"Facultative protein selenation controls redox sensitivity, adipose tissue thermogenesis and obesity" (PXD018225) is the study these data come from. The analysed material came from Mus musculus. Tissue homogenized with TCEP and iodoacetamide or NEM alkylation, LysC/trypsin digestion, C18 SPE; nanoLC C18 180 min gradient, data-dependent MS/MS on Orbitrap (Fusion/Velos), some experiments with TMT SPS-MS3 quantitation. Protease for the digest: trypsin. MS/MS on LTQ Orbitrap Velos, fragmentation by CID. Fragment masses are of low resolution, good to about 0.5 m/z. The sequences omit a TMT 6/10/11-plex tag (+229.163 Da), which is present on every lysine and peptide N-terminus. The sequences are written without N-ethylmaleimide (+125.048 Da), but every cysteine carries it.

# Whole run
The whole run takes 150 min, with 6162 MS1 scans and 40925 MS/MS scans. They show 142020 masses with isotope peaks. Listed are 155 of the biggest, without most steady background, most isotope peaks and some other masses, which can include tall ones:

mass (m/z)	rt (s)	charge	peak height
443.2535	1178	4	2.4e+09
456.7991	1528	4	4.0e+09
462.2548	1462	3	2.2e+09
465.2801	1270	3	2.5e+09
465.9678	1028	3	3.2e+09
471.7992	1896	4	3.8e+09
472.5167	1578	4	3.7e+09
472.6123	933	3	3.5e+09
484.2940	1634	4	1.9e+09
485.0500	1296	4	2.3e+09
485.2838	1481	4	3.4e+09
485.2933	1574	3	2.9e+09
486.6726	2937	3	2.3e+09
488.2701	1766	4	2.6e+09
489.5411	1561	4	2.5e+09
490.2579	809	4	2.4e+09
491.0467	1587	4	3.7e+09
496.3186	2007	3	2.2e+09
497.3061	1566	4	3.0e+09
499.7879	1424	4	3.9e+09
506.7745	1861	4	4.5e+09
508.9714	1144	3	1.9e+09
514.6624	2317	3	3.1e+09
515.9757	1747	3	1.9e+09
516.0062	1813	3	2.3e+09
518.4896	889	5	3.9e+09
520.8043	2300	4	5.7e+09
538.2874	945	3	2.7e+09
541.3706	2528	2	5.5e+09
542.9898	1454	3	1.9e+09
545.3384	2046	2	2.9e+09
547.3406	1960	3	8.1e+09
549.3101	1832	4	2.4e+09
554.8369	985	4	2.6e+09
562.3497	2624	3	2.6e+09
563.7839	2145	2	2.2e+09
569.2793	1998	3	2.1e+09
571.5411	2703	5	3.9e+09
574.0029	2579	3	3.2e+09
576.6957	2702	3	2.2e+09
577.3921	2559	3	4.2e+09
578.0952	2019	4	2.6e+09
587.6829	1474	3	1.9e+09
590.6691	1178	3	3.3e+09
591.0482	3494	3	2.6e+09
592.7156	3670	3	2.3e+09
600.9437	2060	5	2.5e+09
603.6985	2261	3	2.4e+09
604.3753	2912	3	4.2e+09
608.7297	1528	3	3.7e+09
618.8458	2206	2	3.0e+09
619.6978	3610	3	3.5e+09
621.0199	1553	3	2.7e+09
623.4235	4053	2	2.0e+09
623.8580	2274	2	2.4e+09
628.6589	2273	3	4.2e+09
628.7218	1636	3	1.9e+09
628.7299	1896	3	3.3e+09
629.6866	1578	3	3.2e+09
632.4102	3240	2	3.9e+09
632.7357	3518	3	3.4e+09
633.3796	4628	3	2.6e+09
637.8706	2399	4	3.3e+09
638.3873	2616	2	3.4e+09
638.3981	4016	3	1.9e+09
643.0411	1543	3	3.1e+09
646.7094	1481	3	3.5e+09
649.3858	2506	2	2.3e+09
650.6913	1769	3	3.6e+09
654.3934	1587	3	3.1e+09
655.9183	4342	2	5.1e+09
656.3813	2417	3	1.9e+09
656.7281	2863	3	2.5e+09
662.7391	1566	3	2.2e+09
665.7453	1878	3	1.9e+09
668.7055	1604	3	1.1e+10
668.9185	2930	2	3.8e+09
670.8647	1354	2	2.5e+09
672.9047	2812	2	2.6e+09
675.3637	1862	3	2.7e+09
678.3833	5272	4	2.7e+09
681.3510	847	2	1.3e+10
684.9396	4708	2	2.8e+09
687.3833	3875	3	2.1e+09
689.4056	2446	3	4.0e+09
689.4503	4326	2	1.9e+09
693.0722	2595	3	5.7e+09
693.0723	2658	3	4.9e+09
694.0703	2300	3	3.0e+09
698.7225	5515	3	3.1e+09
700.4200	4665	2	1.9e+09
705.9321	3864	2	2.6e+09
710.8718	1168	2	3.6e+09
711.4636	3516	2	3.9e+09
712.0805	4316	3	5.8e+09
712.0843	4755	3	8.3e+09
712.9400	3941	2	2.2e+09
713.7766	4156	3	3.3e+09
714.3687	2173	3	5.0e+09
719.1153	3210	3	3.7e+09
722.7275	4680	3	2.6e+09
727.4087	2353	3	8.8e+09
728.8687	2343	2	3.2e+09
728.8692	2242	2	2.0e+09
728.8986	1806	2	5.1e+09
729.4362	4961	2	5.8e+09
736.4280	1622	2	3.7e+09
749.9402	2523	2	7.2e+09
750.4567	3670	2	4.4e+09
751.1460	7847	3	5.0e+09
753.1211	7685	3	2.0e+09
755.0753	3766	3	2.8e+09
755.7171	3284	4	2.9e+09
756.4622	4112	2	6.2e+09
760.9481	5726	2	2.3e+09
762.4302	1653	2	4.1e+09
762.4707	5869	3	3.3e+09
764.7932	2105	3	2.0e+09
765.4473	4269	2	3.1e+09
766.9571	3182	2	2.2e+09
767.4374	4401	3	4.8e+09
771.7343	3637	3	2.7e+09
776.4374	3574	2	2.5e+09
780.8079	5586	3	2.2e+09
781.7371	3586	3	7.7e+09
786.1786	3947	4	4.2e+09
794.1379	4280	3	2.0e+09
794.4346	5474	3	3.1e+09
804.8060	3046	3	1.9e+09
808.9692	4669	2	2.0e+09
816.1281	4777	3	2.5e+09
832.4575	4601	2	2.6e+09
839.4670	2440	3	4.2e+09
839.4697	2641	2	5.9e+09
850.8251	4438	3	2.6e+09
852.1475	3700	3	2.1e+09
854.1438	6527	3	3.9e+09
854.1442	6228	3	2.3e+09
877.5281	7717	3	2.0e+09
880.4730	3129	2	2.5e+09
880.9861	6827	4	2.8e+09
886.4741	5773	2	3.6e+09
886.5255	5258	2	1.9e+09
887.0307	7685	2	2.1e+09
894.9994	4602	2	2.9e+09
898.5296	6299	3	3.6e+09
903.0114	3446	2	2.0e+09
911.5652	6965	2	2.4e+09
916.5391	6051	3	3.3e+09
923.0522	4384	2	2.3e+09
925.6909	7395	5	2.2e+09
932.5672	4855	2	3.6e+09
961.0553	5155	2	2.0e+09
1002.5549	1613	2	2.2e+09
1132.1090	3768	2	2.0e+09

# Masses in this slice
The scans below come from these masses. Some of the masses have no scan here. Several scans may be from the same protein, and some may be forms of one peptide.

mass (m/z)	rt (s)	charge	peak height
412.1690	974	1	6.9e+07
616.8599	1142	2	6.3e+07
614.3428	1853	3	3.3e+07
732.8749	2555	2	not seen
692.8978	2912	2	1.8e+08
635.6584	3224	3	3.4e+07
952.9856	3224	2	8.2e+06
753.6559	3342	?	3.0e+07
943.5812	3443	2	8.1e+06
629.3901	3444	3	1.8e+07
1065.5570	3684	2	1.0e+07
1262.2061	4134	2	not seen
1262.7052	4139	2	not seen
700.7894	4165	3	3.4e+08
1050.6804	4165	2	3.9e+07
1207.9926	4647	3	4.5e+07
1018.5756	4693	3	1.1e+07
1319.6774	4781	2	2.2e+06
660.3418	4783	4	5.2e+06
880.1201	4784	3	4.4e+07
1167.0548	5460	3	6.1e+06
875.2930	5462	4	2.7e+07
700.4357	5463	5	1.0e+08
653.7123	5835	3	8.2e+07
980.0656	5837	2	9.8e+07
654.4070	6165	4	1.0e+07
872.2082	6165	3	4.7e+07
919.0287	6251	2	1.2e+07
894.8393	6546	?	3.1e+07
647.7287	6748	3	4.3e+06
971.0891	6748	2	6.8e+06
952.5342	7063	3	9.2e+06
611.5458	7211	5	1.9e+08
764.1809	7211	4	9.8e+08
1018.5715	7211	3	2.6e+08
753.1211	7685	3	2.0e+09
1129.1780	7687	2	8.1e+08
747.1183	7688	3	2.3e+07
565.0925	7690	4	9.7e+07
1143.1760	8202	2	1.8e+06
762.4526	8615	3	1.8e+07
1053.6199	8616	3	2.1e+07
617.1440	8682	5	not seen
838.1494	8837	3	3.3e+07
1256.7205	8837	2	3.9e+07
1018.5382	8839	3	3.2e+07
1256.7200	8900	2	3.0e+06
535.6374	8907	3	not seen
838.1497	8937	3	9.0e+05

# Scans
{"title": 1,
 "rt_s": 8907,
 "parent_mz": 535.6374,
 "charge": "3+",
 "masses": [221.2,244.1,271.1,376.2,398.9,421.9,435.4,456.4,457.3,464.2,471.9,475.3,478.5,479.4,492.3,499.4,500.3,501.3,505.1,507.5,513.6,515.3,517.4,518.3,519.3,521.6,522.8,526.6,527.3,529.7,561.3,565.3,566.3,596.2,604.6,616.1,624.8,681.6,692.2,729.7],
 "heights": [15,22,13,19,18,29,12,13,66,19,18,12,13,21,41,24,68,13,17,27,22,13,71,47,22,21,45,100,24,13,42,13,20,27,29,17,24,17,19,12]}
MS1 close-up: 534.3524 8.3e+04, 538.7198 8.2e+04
Annotation: 244.1 (y2), 421.9 (b6++), 457.3 (b7++), 517.4 (a3), 522.8 (b8++), 527.3 (b3-H2O), 529.7 (precursor-H2O+++), 561.3 (y5), 596.2 (b9++), 624.8 (b10++), 681.6 (b11++), 692.2 (y6)
Proposed peptides:
1) DLSALLAMFGLPQ: probable, 90%

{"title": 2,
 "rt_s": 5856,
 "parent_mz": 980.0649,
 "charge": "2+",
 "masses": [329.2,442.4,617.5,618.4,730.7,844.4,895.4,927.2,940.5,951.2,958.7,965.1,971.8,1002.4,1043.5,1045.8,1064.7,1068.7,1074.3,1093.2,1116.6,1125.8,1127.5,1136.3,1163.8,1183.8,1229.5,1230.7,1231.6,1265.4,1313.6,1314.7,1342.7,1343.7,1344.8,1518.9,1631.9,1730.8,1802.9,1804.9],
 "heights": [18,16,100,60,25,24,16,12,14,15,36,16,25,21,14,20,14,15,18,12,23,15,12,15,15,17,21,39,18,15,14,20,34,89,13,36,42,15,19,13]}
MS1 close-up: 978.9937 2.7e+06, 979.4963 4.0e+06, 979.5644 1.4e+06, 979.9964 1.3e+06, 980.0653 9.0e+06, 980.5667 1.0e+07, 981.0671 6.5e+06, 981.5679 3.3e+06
Annotation: 329.2 (b1), 442.4 (b2), 617.5 (y4), 730.7 (y5 or y10++), 844.4 (y6), 940.5 (y7-NH3), 1002.4 (b6), 1068.7 (y8-NH3), 1229.5 (b8), 1313.6 (y9), 1314.7 (a9), 1342.7 (b9)
Proposed peptides:
1) VLGFCQLNLPSGK: secure, 99%

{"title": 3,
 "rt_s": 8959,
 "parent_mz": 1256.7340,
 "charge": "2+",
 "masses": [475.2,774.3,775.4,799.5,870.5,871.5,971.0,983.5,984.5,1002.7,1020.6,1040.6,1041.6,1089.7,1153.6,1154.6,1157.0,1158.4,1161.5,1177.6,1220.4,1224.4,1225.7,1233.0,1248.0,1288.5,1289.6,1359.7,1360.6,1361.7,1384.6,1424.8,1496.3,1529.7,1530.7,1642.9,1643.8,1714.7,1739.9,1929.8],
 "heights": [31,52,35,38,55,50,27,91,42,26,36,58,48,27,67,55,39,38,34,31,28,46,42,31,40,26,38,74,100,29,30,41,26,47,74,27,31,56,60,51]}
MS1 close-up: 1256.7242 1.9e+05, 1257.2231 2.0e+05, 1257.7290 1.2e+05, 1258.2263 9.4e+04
Annotation: 475.2 (y2), 774.3 (y4), 799.5 (b6), 870.5 (b7), 983.5 (b8), 984.5 (b8 M+1), 1002.7 (y6), 1040.6 (b9), 1041.6 (b9 M+1), 1089.7 (y7), 1153.6 (b10), 1154.6 (b10 M+1), 1288.5 (y9), 1359.7 (y10), 1529.7 (y12), 1642.9 (y13), 1643.8 (y13 M+1)
Proposed peptides:
1) IGIASQALGIAQASLDCAVK: probable, 90%

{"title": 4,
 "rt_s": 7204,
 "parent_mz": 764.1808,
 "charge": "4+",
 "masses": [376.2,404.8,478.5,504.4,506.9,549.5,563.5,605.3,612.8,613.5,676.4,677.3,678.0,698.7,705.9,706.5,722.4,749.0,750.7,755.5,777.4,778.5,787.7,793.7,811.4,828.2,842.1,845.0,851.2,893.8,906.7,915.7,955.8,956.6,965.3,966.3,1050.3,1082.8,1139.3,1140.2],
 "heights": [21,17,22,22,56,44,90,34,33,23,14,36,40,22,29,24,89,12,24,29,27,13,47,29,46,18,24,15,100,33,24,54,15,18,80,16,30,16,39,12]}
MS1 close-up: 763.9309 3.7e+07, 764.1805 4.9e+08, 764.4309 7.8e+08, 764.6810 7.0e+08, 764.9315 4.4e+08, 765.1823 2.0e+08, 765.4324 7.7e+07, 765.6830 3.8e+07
Annotation: 376.2 (y1), 404.8 (b5++), 478.5 (b6++), 504.4 (y2), 506.9 (b7++), 563.5 (b8++), 605.3 (y3), 612.8 (b9++), 676.4 (y4), 677.3 (b10++), 698.7 (b17+++), 705.9 (b11++), 722.4 (b18+++), 777.4 (y5), 778.5 (y5 M+1), 787.7 (y20+++), 793.7 (b20+++), 828.2 (b13++), 842.1 (y14-H2O++), 851.2 (y14++), 893.8 (b23+++), 906.7 (y15-H2O++), 915.7 (y15++), 965.3 (y16++), 1050.3 (y18++), 1082.8 (b18++), 1139.3 (b19++)
Proposed peptides:
1) VIHDNFGIVEGLMTTVHAITATQK: secure, 99%

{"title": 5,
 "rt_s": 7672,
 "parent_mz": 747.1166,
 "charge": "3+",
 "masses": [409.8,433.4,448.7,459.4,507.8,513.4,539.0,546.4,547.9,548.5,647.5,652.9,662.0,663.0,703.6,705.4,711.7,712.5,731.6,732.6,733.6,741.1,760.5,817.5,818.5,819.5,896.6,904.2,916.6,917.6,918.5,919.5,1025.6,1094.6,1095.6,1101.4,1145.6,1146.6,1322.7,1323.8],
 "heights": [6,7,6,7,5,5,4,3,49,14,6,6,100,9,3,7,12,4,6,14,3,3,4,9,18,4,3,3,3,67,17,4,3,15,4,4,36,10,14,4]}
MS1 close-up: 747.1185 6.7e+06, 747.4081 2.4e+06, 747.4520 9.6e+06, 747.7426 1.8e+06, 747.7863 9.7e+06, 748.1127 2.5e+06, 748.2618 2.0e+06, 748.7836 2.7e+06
Annotation: 433.4 (y2), 539.0 (y9-H2O++), 546.4 (y3), 547.9 (y9++), 647.5 (y4), 652.9 (y11-H2O++), 662.0 (y11++), 705.4 (b5), 711.7 (y12++), 731.6 (b13-H2O++), 760.5 (y5), 817.5 (y6), 818.5 (b6), 819.5 (b6 M+1), 896.6 (y7-H2O), 904.2 (b16++), 917.6 (b7), 918.5 (b7 M+1), 1094.6 (y9), 1095.6 (y9 M+1), 1145.6 (b9), 1146.6 (b9 M+1), 1322.7 (y11), 1323.8 (y11 M+1)
Proposed peptides:
1) GISAFLVPMPT[-18.0106]PGLTLGK: favoured, 80%

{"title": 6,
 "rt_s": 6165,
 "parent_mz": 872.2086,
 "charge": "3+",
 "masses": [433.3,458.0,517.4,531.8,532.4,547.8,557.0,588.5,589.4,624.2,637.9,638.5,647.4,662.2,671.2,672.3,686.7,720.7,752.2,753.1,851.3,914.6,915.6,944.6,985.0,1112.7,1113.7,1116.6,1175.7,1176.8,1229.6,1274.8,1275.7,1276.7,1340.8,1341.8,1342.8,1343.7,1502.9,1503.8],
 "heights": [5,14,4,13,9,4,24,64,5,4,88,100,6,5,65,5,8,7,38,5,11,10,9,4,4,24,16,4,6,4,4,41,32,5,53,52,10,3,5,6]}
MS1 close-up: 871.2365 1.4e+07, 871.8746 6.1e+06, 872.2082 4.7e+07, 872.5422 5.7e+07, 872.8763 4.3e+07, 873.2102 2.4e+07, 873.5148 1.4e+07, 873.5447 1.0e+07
Annotation: 433.3 (y2), 458.0 (y7++), 531.8 (b6++), 547.8 (y9-H2O++), 557.0 (y9++), 588.5 (b7++), 637.9 (b8++), 647.4 (y4), 671.2 (y11++), 686.7 (b9++), 720.7 (y12++), 752.2 (b10++), 851.3 (b12++), 914.6 (y7), 1112.7 (y9), 1113.7 (y9 M+1), 1175.7 (b7), 1176.8 (b7 M+1), 1274.8 (b8), 1275.7 (b8 M+1), 1340.8 (y11), 1341.8 (y11 M+1), 1502.9 (b10), 1503.8 (b10 M+1)
Proposed peptides:
1) KGISAFLVPMPTPGLTLGK: secure, 99%

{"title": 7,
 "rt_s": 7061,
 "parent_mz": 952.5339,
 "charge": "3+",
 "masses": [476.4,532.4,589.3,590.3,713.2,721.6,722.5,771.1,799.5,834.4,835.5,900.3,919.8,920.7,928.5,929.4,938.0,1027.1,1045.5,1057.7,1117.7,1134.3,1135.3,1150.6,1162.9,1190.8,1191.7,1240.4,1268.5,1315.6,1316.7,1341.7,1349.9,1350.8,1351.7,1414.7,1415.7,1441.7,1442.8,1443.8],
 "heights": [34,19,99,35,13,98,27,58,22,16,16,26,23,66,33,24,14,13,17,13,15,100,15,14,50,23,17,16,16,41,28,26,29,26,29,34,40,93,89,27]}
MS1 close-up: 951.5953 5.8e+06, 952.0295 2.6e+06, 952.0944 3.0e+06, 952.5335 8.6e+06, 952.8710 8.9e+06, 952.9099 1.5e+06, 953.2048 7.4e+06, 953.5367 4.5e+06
Annotation: 476.4 (b2), 532.4 (y4), 589.3 (b3), 590.3 (b3 M+1), 721.6 (y10++), 771.1 (y11++), 799.5 (b5), 900.3 (y13++), 928.5 (b6), 929.4 (b6 M+1), 1045.5 (y7), 1057.7 (b7), 1134.3 (y17++), 1162.9 (b16++), 1190.8 (y18++), 1240.4 (y19++), 1315.6 (b9), 1316.7 (b9 M+1), 1341.7 (b19++), 1414.7 (b10), 1441.7 (y10), 1442.8 (y10 M+1)
Proposed peptides:
1) FVIPLEEEEVPCAGVKPLFR: secure, 99%

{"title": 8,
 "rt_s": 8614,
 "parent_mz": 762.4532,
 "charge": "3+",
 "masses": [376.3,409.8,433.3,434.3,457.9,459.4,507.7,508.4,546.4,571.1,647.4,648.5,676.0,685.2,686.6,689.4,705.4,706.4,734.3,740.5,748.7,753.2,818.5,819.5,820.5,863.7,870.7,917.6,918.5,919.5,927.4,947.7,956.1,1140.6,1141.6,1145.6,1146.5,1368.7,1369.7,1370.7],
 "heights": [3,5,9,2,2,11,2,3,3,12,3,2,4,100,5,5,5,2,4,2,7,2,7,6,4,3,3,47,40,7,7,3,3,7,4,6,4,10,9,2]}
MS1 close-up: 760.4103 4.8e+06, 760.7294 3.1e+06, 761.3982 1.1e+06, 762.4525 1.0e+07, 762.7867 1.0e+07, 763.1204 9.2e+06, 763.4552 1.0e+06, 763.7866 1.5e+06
Against scan 6, this peptide measures about 329.27 Da lighter. Shared peaks include that scan's y2, y4 and y7++. Moved by the same mass, divided by the ion's charge: that scan's b12++ to 686.6 (b11++ here).
Annotation: 376.3 (y1), 433.3 (y2), 434.3 (y2 M+1), 457.9 (y7++), 459.4 (b7++ or a3), 546.4 (y3), 571.1 (y9++), 647.4 (y4), 676.0 (y11-H2O++), 685.2 (y11++), 686.6 (b11++), 705.4 (b5), 706.4 (b5 M+1), 734.3 (y12++), 818.5 (b6), 917.6 (b7), 1140.6 (y9), 1141.6 (y9 M+1), 1145.6 (b9), 1146.5 (b9 M+1), 1368.7 (y11), 1369.7 (y11 M+1)
Proposed peptides:
1) GISAFLVPMPT[+27.9949]PGLTLGK: favoured, 80%

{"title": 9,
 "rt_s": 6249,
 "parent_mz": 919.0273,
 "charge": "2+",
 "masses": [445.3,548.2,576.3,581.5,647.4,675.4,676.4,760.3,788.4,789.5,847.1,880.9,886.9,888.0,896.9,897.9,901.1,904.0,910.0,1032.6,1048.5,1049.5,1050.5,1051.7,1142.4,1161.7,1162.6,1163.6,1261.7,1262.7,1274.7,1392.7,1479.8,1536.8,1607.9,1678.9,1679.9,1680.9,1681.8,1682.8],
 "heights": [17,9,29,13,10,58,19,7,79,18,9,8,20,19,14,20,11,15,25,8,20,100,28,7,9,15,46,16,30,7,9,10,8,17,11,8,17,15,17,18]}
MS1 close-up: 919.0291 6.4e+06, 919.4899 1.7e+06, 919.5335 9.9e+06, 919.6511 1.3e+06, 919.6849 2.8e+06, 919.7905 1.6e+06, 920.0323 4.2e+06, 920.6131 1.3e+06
Annotation: 445.3 (b3), 548.2 (a4), 576.3 (b4), 647.4 (a5), 675.4 (b5), 676.4 (y6), 788.4 (b6), 789.5 (y7), 910.0 (precursor-H2O++), 1032.6 (y9-NH3), 1048.5 (b8), 1049.5 (y9), 1050.5 (y9 M+1), 1161.7 (b9), 1162.6 (y10), 1163.6 (y10 M+1), 1261.7 (y11), 1262.7 (y11 M+1), 1274.7 (b10), 1392.7 (y12), 1479.8 (y13), 1536.8 (y14)
Proposed peptides:
1) AGSMVLPYILSSTLR: secure, 99%

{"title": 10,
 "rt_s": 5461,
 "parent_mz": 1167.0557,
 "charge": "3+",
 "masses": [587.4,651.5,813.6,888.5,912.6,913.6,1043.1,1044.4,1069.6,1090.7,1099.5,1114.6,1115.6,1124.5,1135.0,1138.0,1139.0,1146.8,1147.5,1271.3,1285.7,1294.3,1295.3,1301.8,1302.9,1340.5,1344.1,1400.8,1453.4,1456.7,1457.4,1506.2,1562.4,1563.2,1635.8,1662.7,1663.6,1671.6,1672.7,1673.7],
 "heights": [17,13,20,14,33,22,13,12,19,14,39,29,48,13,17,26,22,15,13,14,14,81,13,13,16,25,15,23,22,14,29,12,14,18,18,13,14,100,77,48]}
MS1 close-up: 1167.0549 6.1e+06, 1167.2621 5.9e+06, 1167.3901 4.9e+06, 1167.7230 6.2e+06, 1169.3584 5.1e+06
Annotation: 587.4 (b1), 651.5 (y9++), 813.6 (b3), 912.6 (b4), 913.6 (b4 M+1), 1099.5 (b14++), 1146.8 (b15-H2O++), 1301.8 (y9), 1456.7 (y22++)
Proposed peptides:
1) KILVPALMVTAEKDIVLRPEMSK via the M+1 peak: uncertain, 40%

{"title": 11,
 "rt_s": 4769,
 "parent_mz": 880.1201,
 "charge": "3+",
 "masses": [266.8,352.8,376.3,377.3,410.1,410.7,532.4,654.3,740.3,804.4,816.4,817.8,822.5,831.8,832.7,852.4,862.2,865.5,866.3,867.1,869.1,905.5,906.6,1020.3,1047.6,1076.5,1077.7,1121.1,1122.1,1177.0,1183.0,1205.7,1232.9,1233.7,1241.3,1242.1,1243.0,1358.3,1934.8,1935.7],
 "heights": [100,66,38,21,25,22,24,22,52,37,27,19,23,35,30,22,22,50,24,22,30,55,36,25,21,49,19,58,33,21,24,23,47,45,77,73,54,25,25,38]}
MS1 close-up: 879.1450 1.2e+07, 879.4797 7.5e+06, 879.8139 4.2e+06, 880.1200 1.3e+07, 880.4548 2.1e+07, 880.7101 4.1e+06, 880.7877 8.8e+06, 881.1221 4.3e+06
Annotation: 266.8 (y2++), 352.8 (y4++), 410.1 (y5++), 532.4 (y2), 822.5 (y12-H2O++), 831.8 (y12++), 1047.6 (y7), 1076.5 (b7), 1177.0 (y17++), 1232.9 (b17++), 1934.8 (b14)
Proposed peptides:
1) GFTTCIVTNNWLDDGDKR: secure, 99%

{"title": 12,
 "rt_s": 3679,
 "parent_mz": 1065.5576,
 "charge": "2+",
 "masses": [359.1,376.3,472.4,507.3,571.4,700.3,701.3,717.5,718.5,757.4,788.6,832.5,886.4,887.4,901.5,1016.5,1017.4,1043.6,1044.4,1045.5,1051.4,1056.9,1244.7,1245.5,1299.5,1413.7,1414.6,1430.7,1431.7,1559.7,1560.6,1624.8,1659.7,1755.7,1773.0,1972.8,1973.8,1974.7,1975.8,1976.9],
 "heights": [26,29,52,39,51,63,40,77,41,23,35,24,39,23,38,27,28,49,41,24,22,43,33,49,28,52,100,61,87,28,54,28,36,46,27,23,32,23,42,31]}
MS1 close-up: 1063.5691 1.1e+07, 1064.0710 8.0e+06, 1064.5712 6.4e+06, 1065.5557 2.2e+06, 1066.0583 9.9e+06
Annotation: 359.1 (b1), 376.3 (y1), 472.4 (b2), 507.3 (y2), 571.4 (b3), 700.3 (b4), 717.5 (y4), 718.5 (y4 M+1), 757.4 (b5), 886.4 (b6), 887.4 (b6 M+1), 1016.5 (y8), 1056.9 (precursor-H2O++), 1244.7 (y9), 1299.5 (b10), 1413.7 (b11), 1430.7 (y11), 1559.7 (y12)
Proposed peptides:
1) ELVEGECGGANPLMK: secure, 99%

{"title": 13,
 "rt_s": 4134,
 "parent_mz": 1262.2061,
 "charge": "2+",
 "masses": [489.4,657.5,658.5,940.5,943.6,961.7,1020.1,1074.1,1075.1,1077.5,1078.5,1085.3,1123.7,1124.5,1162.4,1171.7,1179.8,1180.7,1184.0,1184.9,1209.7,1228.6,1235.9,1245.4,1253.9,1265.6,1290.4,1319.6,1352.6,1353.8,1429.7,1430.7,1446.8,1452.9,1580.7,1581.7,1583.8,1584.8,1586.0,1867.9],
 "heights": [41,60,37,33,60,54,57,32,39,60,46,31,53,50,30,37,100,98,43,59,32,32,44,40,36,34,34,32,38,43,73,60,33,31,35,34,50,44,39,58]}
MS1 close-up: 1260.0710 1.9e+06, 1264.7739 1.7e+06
Annotation: 489.4 (y2), 940.5 (b7), 943.6 (y6), 961.7 (b15++), 1077.5 (b8), 1078.5 (b8 M+1), 1171.7 (y8), 1352.6 (b10), 1446.8 (y10), 1580.7 (b12), 1581.7 (b12 M+1), 1583.8 (y11), 1584.8 (y11 M+1)
Proposed peptides:
1) QAGGNPWHQFVENNLILK: probable, 90%

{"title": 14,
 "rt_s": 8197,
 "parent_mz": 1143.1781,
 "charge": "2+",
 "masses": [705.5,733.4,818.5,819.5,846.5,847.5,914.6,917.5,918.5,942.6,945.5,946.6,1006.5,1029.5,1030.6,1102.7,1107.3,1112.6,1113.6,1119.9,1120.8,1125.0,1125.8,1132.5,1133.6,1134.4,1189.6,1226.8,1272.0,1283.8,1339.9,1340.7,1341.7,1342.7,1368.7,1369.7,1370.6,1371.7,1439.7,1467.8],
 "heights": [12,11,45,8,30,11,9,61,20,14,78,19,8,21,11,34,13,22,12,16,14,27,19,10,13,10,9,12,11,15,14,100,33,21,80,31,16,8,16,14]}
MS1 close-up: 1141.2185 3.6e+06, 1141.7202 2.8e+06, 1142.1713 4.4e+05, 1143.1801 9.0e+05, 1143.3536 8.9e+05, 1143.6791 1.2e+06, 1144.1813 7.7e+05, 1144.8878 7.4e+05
Annotation: 733.4 (b5), 818.5 (a6), 846.5 (b6), 847.5 (b6 M+1), 914.6 (y7), 917.5 (a7), 945.5 (b7), 946.6 (b7 M+1), 1112.6 (y9), 1113.6 (y9 M+1), 1340.7 (y11), 1341.7 (y11 M+1), 1439.7 (y12)
Proposed peptides:
1) GIS[+27.9949]AFLVPMPTPGLTLGK: outside chance, 25%

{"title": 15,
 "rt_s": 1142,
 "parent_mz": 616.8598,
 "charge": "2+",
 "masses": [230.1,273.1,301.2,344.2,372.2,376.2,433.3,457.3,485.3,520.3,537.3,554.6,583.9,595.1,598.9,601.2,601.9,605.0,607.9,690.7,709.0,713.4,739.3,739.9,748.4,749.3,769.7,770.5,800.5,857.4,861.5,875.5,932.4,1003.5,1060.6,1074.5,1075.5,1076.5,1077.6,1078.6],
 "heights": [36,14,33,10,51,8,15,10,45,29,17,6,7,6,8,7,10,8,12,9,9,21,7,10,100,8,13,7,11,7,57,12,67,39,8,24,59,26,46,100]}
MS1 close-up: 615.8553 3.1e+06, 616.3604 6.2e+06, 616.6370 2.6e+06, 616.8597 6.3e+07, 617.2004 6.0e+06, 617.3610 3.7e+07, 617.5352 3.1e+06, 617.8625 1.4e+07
Annotation: 273.1 (a1), 301.2 (b1), 344.2 (a2), 372.2 (b2), 376.2 (y1), 433.3 (y2), 457.3 (a3), 485.3 (b3), 520.3 (y3), 607.9 (precursor-H2O++), 713.4 (b4), 748.4 (y4), 749.3 (y4 M+1), 800.5 (b5), 857.4 (b6), 861.5 (y5), 932.4 (y6)
Proposed peptides:
1) AAICSGK: secure, 99%

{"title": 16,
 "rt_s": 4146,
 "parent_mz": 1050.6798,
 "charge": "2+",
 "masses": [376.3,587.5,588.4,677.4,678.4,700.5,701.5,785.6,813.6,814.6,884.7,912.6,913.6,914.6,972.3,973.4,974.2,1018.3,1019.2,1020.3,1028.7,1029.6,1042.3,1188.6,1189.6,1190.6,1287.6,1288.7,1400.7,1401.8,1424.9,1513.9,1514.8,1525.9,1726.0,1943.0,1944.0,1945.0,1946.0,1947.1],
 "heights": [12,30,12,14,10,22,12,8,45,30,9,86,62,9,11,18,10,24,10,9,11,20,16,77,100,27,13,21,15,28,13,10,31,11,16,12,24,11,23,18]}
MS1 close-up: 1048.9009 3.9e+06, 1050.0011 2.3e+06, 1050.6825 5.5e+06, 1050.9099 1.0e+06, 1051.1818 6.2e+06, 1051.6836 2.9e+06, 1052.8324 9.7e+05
Annotation: 376.3 (y1), 587.5 (b1), 588.4 (b1 M+1), 677.4 (y4), 700.5 (b2), 701.5 (b2 M+1), 785.6 (a3), 813.6 (b3), 814.6 (b3 M+1), 884.7 (a4), 912.6 (b4), 913.6 (b4 M+1), 1188.6 (y9), 1287.6 (y10), 1400.7 (y11), 1513.9 (y12)
Proposed peptides:
1) KILVPALMVTAEK: secure, 99%

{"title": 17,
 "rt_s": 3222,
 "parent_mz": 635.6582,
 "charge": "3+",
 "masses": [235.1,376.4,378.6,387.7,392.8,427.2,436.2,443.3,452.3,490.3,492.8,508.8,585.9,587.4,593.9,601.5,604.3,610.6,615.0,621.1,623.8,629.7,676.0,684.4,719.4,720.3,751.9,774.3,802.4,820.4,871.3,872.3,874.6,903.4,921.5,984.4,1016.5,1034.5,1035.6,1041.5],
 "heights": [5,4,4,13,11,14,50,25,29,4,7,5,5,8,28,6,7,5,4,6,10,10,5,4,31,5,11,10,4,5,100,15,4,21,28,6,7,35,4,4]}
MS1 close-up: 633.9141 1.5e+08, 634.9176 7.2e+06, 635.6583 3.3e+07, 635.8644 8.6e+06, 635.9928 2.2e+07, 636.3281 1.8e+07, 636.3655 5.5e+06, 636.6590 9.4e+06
Annotation: 387.7 (y5++), 427.2 (y6-H2O++), 436.2 (y6++), 452.3 (b6-H2O++), 490.3 (b2), 492.8 (y7++), 508.8 (b7-H2O++), 593.9 (y9++), 604.3 (b3), 629.7 (precursor-H2O+++), 719.4 (b4), 720.3 (b4 M+1), 774.3 (y5), 802.4 (b5-H2O), 820.4 (b5), 871.3 (y6), 872.3 (y6 M+1), 903.4 (b6-H2O), 921.5 (b6), 984.4 (y7), 1016.5 (b7-H2O), 1034.5 (b7), 1035.6 (b7 M+1)
Proposed peptides:
1) FLNDTTLPHSCFR: secure, 99%

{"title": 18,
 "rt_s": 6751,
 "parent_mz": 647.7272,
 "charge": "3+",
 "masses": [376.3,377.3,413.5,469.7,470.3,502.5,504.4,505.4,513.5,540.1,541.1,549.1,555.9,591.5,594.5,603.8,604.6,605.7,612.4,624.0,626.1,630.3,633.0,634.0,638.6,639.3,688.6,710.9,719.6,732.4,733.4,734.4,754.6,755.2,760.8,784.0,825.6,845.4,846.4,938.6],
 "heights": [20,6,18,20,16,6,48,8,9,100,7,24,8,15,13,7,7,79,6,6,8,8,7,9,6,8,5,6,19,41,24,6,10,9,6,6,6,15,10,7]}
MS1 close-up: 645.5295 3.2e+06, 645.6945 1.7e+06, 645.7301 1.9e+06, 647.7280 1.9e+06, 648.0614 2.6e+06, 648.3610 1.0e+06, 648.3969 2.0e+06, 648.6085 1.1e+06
Annotation: 376.3 (y1), 377.3 (y1 M+1), 413.5 (b6++), 469.7 (b7++), 502.5 (y6++), 504.4 (y2), 505.4 (y2 M+1), 513.5 (b8++), 540.1 (b9-H2O++), 549.1 (b9++), 594.5 (y8++), 605.7 (b10++), 719.6 (b11++), 732.4 (y3), 733.4 (y3 M+1), 754.6 (b5), 825.6 (b6), 845.4 (y4), 846.4 (y4 M+1), 938.6 (b7)
Proposed peptides:
1) VVVVQAISALCQK: secure, 99%

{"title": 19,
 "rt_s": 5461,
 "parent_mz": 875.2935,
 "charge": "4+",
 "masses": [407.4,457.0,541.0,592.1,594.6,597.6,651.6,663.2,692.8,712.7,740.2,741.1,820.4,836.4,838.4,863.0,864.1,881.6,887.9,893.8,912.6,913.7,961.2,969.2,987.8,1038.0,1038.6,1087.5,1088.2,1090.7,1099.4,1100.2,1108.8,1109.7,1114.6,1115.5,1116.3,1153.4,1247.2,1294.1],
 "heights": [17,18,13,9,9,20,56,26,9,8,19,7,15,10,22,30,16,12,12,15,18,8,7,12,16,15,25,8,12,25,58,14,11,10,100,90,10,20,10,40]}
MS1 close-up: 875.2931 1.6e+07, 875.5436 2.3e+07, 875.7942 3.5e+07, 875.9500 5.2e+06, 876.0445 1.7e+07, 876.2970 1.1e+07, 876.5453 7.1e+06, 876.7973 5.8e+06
Annotation: 407.4 (b3++), 457.0 (b4++), 541.0 (b6++), 592.1 (y11+++), 597.6 (b7++), 651.6 (y9++), 663.2 (b8++), 712.7 (b9++), 820.4 (y5), 863.0 (b12++ or y19+++), 893.8 (b18+++), 912.6 (b4), 913.7 (b4 M+1), 969.2 (b20+++), 987.8 (y13++), 1038.0 (y14++), 1087.5 (y15++), 1099.4 (b14++), 1153.4 (y16++), 1294.1 (y19++)
Proposed peptides:
1) KILVPALMVTAEKDIVLRPEMSK: secure, 99%

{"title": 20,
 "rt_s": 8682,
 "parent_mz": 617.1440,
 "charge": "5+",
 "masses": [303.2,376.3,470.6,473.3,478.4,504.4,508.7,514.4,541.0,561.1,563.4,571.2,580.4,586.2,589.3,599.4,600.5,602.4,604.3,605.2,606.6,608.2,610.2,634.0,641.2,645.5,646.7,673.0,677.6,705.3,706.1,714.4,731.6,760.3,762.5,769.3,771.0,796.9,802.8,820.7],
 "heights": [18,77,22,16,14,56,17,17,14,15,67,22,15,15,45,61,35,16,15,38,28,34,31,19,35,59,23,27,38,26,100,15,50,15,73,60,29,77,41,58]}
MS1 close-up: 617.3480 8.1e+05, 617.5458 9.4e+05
Annotation: 303.2 (y3++), 376.3 (y1), 478.4 (b6++), 504.4 (y2), 563.4 (b8++), 605.2 (y3), 677.6 (b10++), 706.1 (b11++), 714.4 (y11++), 731.6 (b18+++), 762.5 (b12++), 769.3 (b19+++)
Proposed peptides:
1) VIHDNFGIVEGLMTT[+27.9949]VHAITATQK: uncertain, 45%
2) VIHDNFGIVEGLMT[+27.9949]TVHAITATQK: uncertain, 45%
Positional isomers that this scan does not fully resolve.

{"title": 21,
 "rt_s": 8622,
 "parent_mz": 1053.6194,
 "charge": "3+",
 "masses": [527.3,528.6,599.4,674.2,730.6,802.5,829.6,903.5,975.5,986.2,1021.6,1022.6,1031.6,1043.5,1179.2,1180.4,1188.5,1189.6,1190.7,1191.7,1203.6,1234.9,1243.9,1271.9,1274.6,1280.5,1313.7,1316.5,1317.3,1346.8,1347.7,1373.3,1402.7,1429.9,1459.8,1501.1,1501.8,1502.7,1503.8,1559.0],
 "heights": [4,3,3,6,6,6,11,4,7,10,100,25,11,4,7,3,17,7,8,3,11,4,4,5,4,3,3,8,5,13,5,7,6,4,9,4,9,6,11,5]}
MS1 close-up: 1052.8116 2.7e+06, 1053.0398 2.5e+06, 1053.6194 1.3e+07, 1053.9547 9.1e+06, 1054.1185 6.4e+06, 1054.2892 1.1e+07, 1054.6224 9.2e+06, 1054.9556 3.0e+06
Annotation: 527.3 (b3), 599.4 (y5), 730.6 (y11++), 802.5 (b5), 829.6 (y13++), 986.2 (y16++), 1179.2 (y20++), 1188.5 (b9), 1189.6 (b9 M+1), 1190.7 (y8), 1191.7 (y8 M+1), 1346.8 (y10), 1347.7 (y10 M+1), 1373.3 (y23++), 1429.9 (y24++), 1459.8 (y11), 1501.8 (b12), 1502.7 (b12 M+1), 1559.0 (y12)
Proposed peptides:
1) AIIFQGNTNPTDVVLGVFSKPLITR: secure, 99%

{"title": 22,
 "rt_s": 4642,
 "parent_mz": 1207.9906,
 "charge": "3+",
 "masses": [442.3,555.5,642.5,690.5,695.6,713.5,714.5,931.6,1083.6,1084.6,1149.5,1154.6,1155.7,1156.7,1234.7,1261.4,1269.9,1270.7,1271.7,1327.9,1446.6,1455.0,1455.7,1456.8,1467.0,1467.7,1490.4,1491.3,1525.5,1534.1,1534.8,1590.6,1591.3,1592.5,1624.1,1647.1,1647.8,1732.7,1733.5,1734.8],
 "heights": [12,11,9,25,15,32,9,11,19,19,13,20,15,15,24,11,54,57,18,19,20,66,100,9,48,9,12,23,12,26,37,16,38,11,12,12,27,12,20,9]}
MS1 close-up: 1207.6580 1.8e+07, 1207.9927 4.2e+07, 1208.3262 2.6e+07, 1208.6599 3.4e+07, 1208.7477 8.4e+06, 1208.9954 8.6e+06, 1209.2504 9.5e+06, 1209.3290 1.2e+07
Annotation: 442.3 (b2), 555.5 (b3), 642.5 (b4), 690.5 (y4), 695.6 (b5-H2O), 713.5 (b5), 714.5 (b5 M+1), 1083.6 (b9), 1084.6 (b19++), 1149.5 (b20++), 1154.6 (b10), 1155.7 (b10 M+1), 1234.7 (y17++), 1261.4 (y18-H2O++), 1270.7 (y18++), 1327.9 (y19++ or b21++), 1455.0 (y8), 1455.7 (y22++), 1467.0 (b23++), 1534.1 (y24++), 1591.3 (y25++), 1624.1 (b26++), 1647.8 (y26++)
Proposed peptides:
1) VIISAPSADAPMFVMGVN[+0.9840]HEKYDNSLK: outside chance, 35%
2) VIISAPSADAPMFVMGVNHEKYDNSLK via the M+1 peak: outside chance, 10%
The extra dalton could be deamidation or an isotope peak.

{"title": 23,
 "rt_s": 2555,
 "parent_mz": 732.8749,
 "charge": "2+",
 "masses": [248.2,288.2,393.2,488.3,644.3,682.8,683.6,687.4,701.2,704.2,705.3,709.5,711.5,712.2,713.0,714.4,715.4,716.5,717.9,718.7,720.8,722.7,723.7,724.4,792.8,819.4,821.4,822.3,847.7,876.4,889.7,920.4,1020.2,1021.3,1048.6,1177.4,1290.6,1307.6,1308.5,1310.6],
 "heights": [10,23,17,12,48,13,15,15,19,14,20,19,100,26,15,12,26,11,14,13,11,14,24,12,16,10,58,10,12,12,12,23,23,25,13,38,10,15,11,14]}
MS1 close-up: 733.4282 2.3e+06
Annotation: 288.2 (y2), 644.3 (b3), 723.7 (precursor-H2O++), 821.4 (y6), 822.3 (y6 M+1), 920.4 (b5), 1048.6 (b6), 1177.4 (b7), 1290.6 (b8)
Proposed peptides:
1) ACDYIQELR: secure, 98%

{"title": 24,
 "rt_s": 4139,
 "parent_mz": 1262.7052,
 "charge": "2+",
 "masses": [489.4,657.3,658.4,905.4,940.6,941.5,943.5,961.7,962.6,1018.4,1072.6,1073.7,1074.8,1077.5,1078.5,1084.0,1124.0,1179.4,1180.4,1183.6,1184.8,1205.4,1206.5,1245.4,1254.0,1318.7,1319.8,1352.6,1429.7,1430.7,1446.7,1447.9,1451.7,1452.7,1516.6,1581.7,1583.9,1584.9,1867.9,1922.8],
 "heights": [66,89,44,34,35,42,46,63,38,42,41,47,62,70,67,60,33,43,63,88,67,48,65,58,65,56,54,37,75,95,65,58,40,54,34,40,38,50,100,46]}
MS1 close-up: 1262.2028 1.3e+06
Annotation: 489.4 (y2), 657.3 (b5), 658.4 (b5 M+1), 940.6 (b7), 943.5 (y6), 961.7 (b15++), 1072.6 (y7), 1077.5 (b8), 1318.7 (y9), 1319.8 (y9 M+1), 1352.6 (b10), 1446.7 (y10), 1447.9 (y10 M+1), 1451.7 (b11), 1583.9 (y11)
Proposed peptides:
1) QAGGNPWHQFVENNLILK via the M+1 peak: probable, 95%

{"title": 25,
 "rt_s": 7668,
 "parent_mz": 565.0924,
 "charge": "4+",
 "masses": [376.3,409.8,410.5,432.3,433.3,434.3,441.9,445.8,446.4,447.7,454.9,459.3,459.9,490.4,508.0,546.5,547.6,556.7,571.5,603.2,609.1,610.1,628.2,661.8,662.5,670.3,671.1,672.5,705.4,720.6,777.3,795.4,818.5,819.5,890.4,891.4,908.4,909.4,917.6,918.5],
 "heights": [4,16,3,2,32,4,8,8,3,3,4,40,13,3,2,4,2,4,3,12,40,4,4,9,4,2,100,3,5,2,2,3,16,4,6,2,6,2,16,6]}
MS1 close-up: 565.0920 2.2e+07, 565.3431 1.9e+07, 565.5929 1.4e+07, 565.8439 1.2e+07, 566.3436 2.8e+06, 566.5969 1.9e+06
Against scan 6, this peptide measures about 357.26 Da lighter. Recurring here: scan 6's y2 and y11++. Shifted by that mass, divided by the ion's charge: scan 6's b7 to 818.5 (b6 here), b8 to 917.6 (b7 here), b12++ to 672.5 (b11++ here).
Annotation: 376.3 (y1), 433.3 (y2), 434.3 (y2 M+1), 459.3 (a3), 546.5 (y3), 661.8 (y11-H2O++), 671.1 (y11++), 672.5 (b11++), 705.4 (b5), 818.5 (b6), 819.5 (b6 M+1), 917.6 (b7), 918.5 (b7 M+1)
Proposed peptides:
1) GISAFLVPMPTPGLTLGK: probable, 90%

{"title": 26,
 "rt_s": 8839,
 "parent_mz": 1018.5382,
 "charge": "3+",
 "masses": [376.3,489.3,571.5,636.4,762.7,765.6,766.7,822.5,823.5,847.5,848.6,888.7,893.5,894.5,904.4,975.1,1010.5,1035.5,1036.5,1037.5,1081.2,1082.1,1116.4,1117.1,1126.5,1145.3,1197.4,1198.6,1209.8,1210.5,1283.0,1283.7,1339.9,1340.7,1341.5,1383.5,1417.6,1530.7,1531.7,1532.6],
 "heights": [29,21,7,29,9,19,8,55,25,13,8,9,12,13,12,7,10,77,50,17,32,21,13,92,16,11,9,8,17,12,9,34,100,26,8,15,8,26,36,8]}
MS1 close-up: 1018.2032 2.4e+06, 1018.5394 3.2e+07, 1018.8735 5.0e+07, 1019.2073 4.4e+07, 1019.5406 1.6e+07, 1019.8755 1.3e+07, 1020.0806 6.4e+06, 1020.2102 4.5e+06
Annotation: 376.3 (y1), 489.3 (y2), 571.5 (b4), 636.4 (y3), 762.7 (y12++), 765.6 (y4), 766.7 (y4 M+1), 822.5 (y5), 823.5 (y5 M+1), 847.5 (b6), 848.6 (b6 M+1), 893.5 (y6), 904.4 (b7), 1035.5 (b8), 1036.5 (b8 M+1), 1081.2 (b18++), 1116.4 (b19++), 1145.3 (b20++), 1209.8 (b21++), 1339.9 (b23++), 1417.6 (b11), 1530.7 (b12)
Proposed peptides:
1) GQGVYLGMPGCLPAYDALAGEFIK: secure, 99%

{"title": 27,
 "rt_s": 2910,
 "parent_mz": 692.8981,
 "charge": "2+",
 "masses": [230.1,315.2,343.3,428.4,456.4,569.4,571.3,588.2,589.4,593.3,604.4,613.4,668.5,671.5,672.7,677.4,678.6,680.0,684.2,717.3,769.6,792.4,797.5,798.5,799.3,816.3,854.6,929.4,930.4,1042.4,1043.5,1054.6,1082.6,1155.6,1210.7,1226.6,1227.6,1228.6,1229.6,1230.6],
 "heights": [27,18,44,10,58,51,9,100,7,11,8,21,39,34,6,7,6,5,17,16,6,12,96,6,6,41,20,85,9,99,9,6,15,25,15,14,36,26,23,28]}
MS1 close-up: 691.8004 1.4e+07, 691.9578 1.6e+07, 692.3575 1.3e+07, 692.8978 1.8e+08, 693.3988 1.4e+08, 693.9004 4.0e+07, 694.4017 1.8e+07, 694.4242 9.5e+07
Annotation: 315.2 (a1), 343.3 (b1), 428.4 (a2), 456.4 (b2), 569.4 (b3), 571.3 (y4-NH3), 588.2 (y4), 589.4 (y4 M+1), 668.5 (b4), 684.2 (precursor-H2O++), 717.3 (y5), 769.6 (a5), 797.5 (b5), 816.3 (y6), 854.6 (b6), 929.4 (y7), 930.4 (y7 M+1), 1042.4 (y8), 1043.5 (y8 M+1), 1054.6 (a7), 1082.6 (b7), 1210.7 (b8)
Proposed peptides:
1) LIIVEGCQR: secure, 99%

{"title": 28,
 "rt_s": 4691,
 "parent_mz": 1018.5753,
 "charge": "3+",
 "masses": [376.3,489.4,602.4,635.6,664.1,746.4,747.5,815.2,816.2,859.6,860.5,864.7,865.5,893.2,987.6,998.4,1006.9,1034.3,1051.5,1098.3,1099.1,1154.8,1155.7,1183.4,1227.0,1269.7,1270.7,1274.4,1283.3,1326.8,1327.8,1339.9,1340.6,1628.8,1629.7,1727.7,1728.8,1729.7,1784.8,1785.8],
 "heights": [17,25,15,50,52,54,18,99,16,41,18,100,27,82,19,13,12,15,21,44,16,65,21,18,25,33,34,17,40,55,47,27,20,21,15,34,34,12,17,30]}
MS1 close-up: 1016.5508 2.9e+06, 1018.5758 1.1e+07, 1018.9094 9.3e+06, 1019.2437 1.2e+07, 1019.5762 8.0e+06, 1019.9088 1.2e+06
Annotation: 376.3 (y1), 489.4 (y2), 602.4 (y3), 635.6 (y10++), 664.1 (y11++), 746.4 (y5), 815.2 (b10++), 859.6 (y6 or y14++), 864.7 (b11++), 893.2 (b12++), 987.6 (y7), 1034.3 (b15++), 1051.5 (b5), 1098.3 (b16++), 1154.8 (b17++), 1183.4 (b18++), 1227.0 (b19++), 1269.7 (y10), 1274.4 (b20-H2O++), 1283.3 (b20++), 1326.8 (y11), 1327.8 (y11 M+1), 1339.9 (b21++), 1628.8 (b10), 1629.7 (b10 M+1), 1727.7 (b11), 1728.8 (b11 M+1), 1784.8 (b12)
Proposed peptides:
1) KGMEFPSTYEVGPGQQLGSILK: secure, 99%

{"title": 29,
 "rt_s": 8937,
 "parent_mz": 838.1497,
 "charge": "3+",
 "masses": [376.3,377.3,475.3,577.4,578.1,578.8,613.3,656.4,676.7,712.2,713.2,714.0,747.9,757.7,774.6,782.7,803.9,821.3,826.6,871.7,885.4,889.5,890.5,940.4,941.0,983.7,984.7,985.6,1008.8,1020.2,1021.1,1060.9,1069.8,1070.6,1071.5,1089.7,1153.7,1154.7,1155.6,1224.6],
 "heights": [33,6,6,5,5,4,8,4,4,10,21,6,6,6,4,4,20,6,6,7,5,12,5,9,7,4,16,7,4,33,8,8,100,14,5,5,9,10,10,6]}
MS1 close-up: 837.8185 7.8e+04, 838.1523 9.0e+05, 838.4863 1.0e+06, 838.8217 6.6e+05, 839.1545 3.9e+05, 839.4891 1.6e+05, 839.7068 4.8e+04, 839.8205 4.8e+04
Same neutral mass as scan 3, in a different charge state and at about the same time. The peaks in common include scan 3's b10, y2, y4 and y7.
Annotation: 376.3 (y1), 377.3 (y1 M+1), 475.3 (y2), 577.4 (b10++), 712.2 (b13++), 774.6 (y4), 803.9 (b15-H2O++ or b15-NH3++), 889.5 (y5), 890.5 (y5 M+1), 1089.7 (y7), 1153.7 (b10), 1224.6 (b11)
Proposed peptides:
1) IGIASQALGIAQASLDCAVK: probable, 90%

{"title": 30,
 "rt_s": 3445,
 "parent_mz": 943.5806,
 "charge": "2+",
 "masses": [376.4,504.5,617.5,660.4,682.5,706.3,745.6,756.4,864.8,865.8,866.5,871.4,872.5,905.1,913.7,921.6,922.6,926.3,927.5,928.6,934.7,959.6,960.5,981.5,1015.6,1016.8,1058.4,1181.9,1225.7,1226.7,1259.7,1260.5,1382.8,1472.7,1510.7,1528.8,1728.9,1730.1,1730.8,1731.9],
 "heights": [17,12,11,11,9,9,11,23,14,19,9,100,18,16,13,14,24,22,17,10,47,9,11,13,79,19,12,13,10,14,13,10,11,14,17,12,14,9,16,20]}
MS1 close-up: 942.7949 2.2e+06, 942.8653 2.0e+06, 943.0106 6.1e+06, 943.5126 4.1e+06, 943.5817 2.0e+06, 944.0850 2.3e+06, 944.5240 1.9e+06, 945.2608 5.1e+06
Annotation: 376.4 (y1), 504.5 (y2), 617.5 (y3), 756.4 (b4), 871.4 (b5), 872.5 (b5 M+1), 934.7 (precursor-H2O++), 1015.6 (y7), 1016.8 (y7 M+1), 1259.7 (y9), 1260.5 (y9 M+1), 1382.8 (b10), 1528.8 (y11)
Proposed peptides:
1) QRLEDLATLIQK: secure, 99%

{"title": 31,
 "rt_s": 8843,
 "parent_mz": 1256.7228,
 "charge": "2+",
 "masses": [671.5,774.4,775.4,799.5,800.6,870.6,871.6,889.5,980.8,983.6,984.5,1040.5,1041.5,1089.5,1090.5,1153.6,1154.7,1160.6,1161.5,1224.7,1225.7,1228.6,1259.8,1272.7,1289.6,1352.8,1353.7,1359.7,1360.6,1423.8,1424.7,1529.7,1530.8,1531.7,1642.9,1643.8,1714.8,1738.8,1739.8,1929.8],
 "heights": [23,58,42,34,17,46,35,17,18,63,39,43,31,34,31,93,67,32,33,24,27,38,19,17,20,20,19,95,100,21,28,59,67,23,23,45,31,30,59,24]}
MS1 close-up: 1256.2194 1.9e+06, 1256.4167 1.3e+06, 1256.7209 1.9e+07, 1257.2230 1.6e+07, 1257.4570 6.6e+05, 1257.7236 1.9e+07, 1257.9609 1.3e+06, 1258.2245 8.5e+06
Same neutral mass as scan 29, in a different charge state, but 2 min earlier. Shared peaks include scan 29's b10, b11, y4, y5 and y7.
Annotation: 671.5 (y10-H2O++ or b5), 774.4 (y4), 799.5 (b6), 800.6 (b6 M+1), 870.6 (b7), 889.5 (y5), 983.6 (b8), 984.5 (b8 M+1), 1040.5 (b9), 1041.5 (b9 M+1), 1089.5 (y7), 1153.6 (b10), 1154.7 (b10 M+1), 1160.6 (y8), 1224.7 (b11), 1352.8 (b12), 1353.7 (b12 M+1), 1359.7 (y10), 1360.6 (y10 M+1), 1423.8 (b13), 1529.7 (y12), 1530.8 (y12 M+1), 1642.9 (y13), 1738.8 (b16)
Proposed peptides:
1) IGIASQALGIAQASLDCAVK: secure, 99%

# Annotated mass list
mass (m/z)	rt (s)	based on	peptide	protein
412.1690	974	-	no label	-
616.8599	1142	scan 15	AAICSGK	Gapdh
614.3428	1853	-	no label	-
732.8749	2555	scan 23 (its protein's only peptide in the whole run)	ACDYIQELR	Usf1 (rests on one peptide)
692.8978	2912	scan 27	LIIVEGCQR	Atp1a2 (or a close relative)
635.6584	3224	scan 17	FLNDTTLPHSCFR	Myo1b
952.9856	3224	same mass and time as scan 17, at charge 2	FLNDTTLPHSCFR	Myo1b
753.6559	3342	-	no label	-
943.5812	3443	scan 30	QRLEDLATLIQK	Myo1b
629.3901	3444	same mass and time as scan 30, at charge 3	QRLEDLATLIQK	Myo1b
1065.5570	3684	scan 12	ELVEGECGGANPLMK	Pex5
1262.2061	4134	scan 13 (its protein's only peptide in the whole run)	QAGGNPWHQFVENNLILK	Pdpk1 (rests on one peptide)
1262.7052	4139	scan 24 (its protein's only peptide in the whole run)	QAGGNPWHQFVENNLILK via the M+1 peak	Pdpk1 (rests on one peptide)
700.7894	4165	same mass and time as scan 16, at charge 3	KILVPALMVTAEK	Ephx2
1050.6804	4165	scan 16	KILVPALMVTAEK	Ephx2
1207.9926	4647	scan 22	VIISAPSADAPMFVMGVN[+0.9840]HEKYDNSLK (only a guess)	Gapdh, if the peptide is right
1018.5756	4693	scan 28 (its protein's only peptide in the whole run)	KGMEFPSTYEVGPGQQLGSILK	Mcat (rests on one peptide)
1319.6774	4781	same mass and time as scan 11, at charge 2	GFTTCIVTNNWLDDGDKR	Ephx2
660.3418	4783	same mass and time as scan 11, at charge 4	GFTTCIVTNNWLDDGDKR	Ephx2
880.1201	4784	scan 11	GFTTCIVTNNWLDDGDKR	Ephx2
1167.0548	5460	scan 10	KILVPALMVTAEKDIVLRPEMSK via the M+1 peak (only a guess)	Ephx2, if the peptide is right
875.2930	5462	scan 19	KILVPALMVTAEKDIVLRPEMSK	Ephx2
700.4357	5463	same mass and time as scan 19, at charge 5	KILVPALMVTAEKDIVLRPEMSK	Ephx2
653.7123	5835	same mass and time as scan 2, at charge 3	VLGFCQLNLPSGK	Atp1a2
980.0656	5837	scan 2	VLGFCQLNLPSGK	Atp1a2
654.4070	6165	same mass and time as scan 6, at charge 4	KGISAFLVPMPTPGLTLGK	Acads
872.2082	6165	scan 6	KGISAFLVPMPTPGLTLGK	Acads
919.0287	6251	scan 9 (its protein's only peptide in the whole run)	AGSMVLPYILSSTLR	Dock5 (rests on one peptide)
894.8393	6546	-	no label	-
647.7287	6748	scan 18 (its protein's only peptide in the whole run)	VVVVQAISALCQK	Copg1 (rests on one peptide)
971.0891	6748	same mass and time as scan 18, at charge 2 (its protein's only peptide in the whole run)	VVVVQAISALCQK	Copg1 (rests on one peptide)
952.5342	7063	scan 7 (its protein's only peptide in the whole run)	FVIPLEEEEVPCAGVKPLFR	Ercc1 (rests on one peptide)
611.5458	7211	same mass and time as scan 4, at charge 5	VIHDNFGIVEGLMTTVHAITATQK	Gapdh
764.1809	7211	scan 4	VIHDNFGIVEGLMTTVHAITATQK	Gapdh
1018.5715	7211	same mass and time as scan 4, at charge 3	VIHDNFGIVEGLMTTVHAITATQK	Gapdh
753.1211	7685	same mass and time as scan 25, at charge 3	GISAFLVPMPTPGLTLGK	Acads
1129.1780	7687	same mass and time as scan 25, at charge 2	GISAFLVPMPTPGLTLGK	Acads
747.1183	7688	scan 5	GISAFLVPMPT[-18.0106]PGLTLGK (uncertain)	Acads, if the peptide is right
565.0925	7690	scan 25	GISAFLVPMPTPGLTLGK	Acads
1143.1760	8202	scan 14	GIS[+27.9949]AFLVPMPTPGLTLGK (only a guess)	Acads, if the peptide is right
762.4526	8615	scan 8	GISAFLVPMPT[+27.9949]PGLTLGK (uncertain)	Acads, if the peptide is right
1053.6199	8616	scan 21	AIIFQGNTNPTDVVLGVFSKPLITR	Nrp1
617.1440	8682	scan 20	VIHDNFGIVEGLMTT[+27.9949]VHAITATQK (site uncertain)	Gapdh
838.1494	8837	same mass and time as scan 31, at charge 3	IGIASQALGIAQASLDCAVK	Acads
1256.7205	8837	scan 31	IGIASQALGIAQASLDCAVK	Acads
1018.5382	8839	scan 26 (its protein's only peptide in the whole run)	GQGVYLGMPGCLPAYDALAGEFIK	Erp29 (rests on one peptide)
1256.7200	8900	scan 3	IGIASQALGIAQASLDCAVK	Acads
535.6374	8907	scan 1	DLSALLAMFGLPQ	Pex5
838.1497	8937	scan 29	IGIASQALGIAQASLDCAVK	Acads

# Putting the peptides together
- Scans 1 and 12: 2 peptides of Peroxisomal targeting signal 1 receptor (Pex5, O09012). These scans cover residues 5-19 and 627-639 of its 639 residues.
- Scans 2 and 27: 2 peptides of Sodium/potassium-transporting ATPase subunit alpha-2 (Atp1a2, Q6PIE5). These scans cover residues 549-561 and 696-704 of its 1020 residues. 1 of the peptides could also come from a close relative.
- Scans 3, 6, 25, 29 and 31: 3 peptides of Short-chain specific acyl-CoA dehydrogenase, mitochondrial (Acads, Q07417). These scans cover residues 208-226 and 273-292 of its 412 residues. Scans 5, 8 and 14 may belong here too.
- Scans 4, 15 and 20: 2 peptides of Glyceraldehyde-3-phosphate dehydrogenase (Gapdh, P16858). These scans cover residues 19-25 and 161-184 of its 333 residues. Scan 22 may belong here too.
- Scans 11, 16 and 19: 3 peptides of Bifunctional epoxide hydrolase 2 (Ephx2, P34914). These scans cover residues 116-133 and 482-504 of its 554 residues. Scan 10 may belong here too.
- Scans 17 and 30: 2 peptides of Unconventional myosin-Ib (Myo1b, P46735). These scans cover residues 499-511 and 702-713 of its 1107 residues.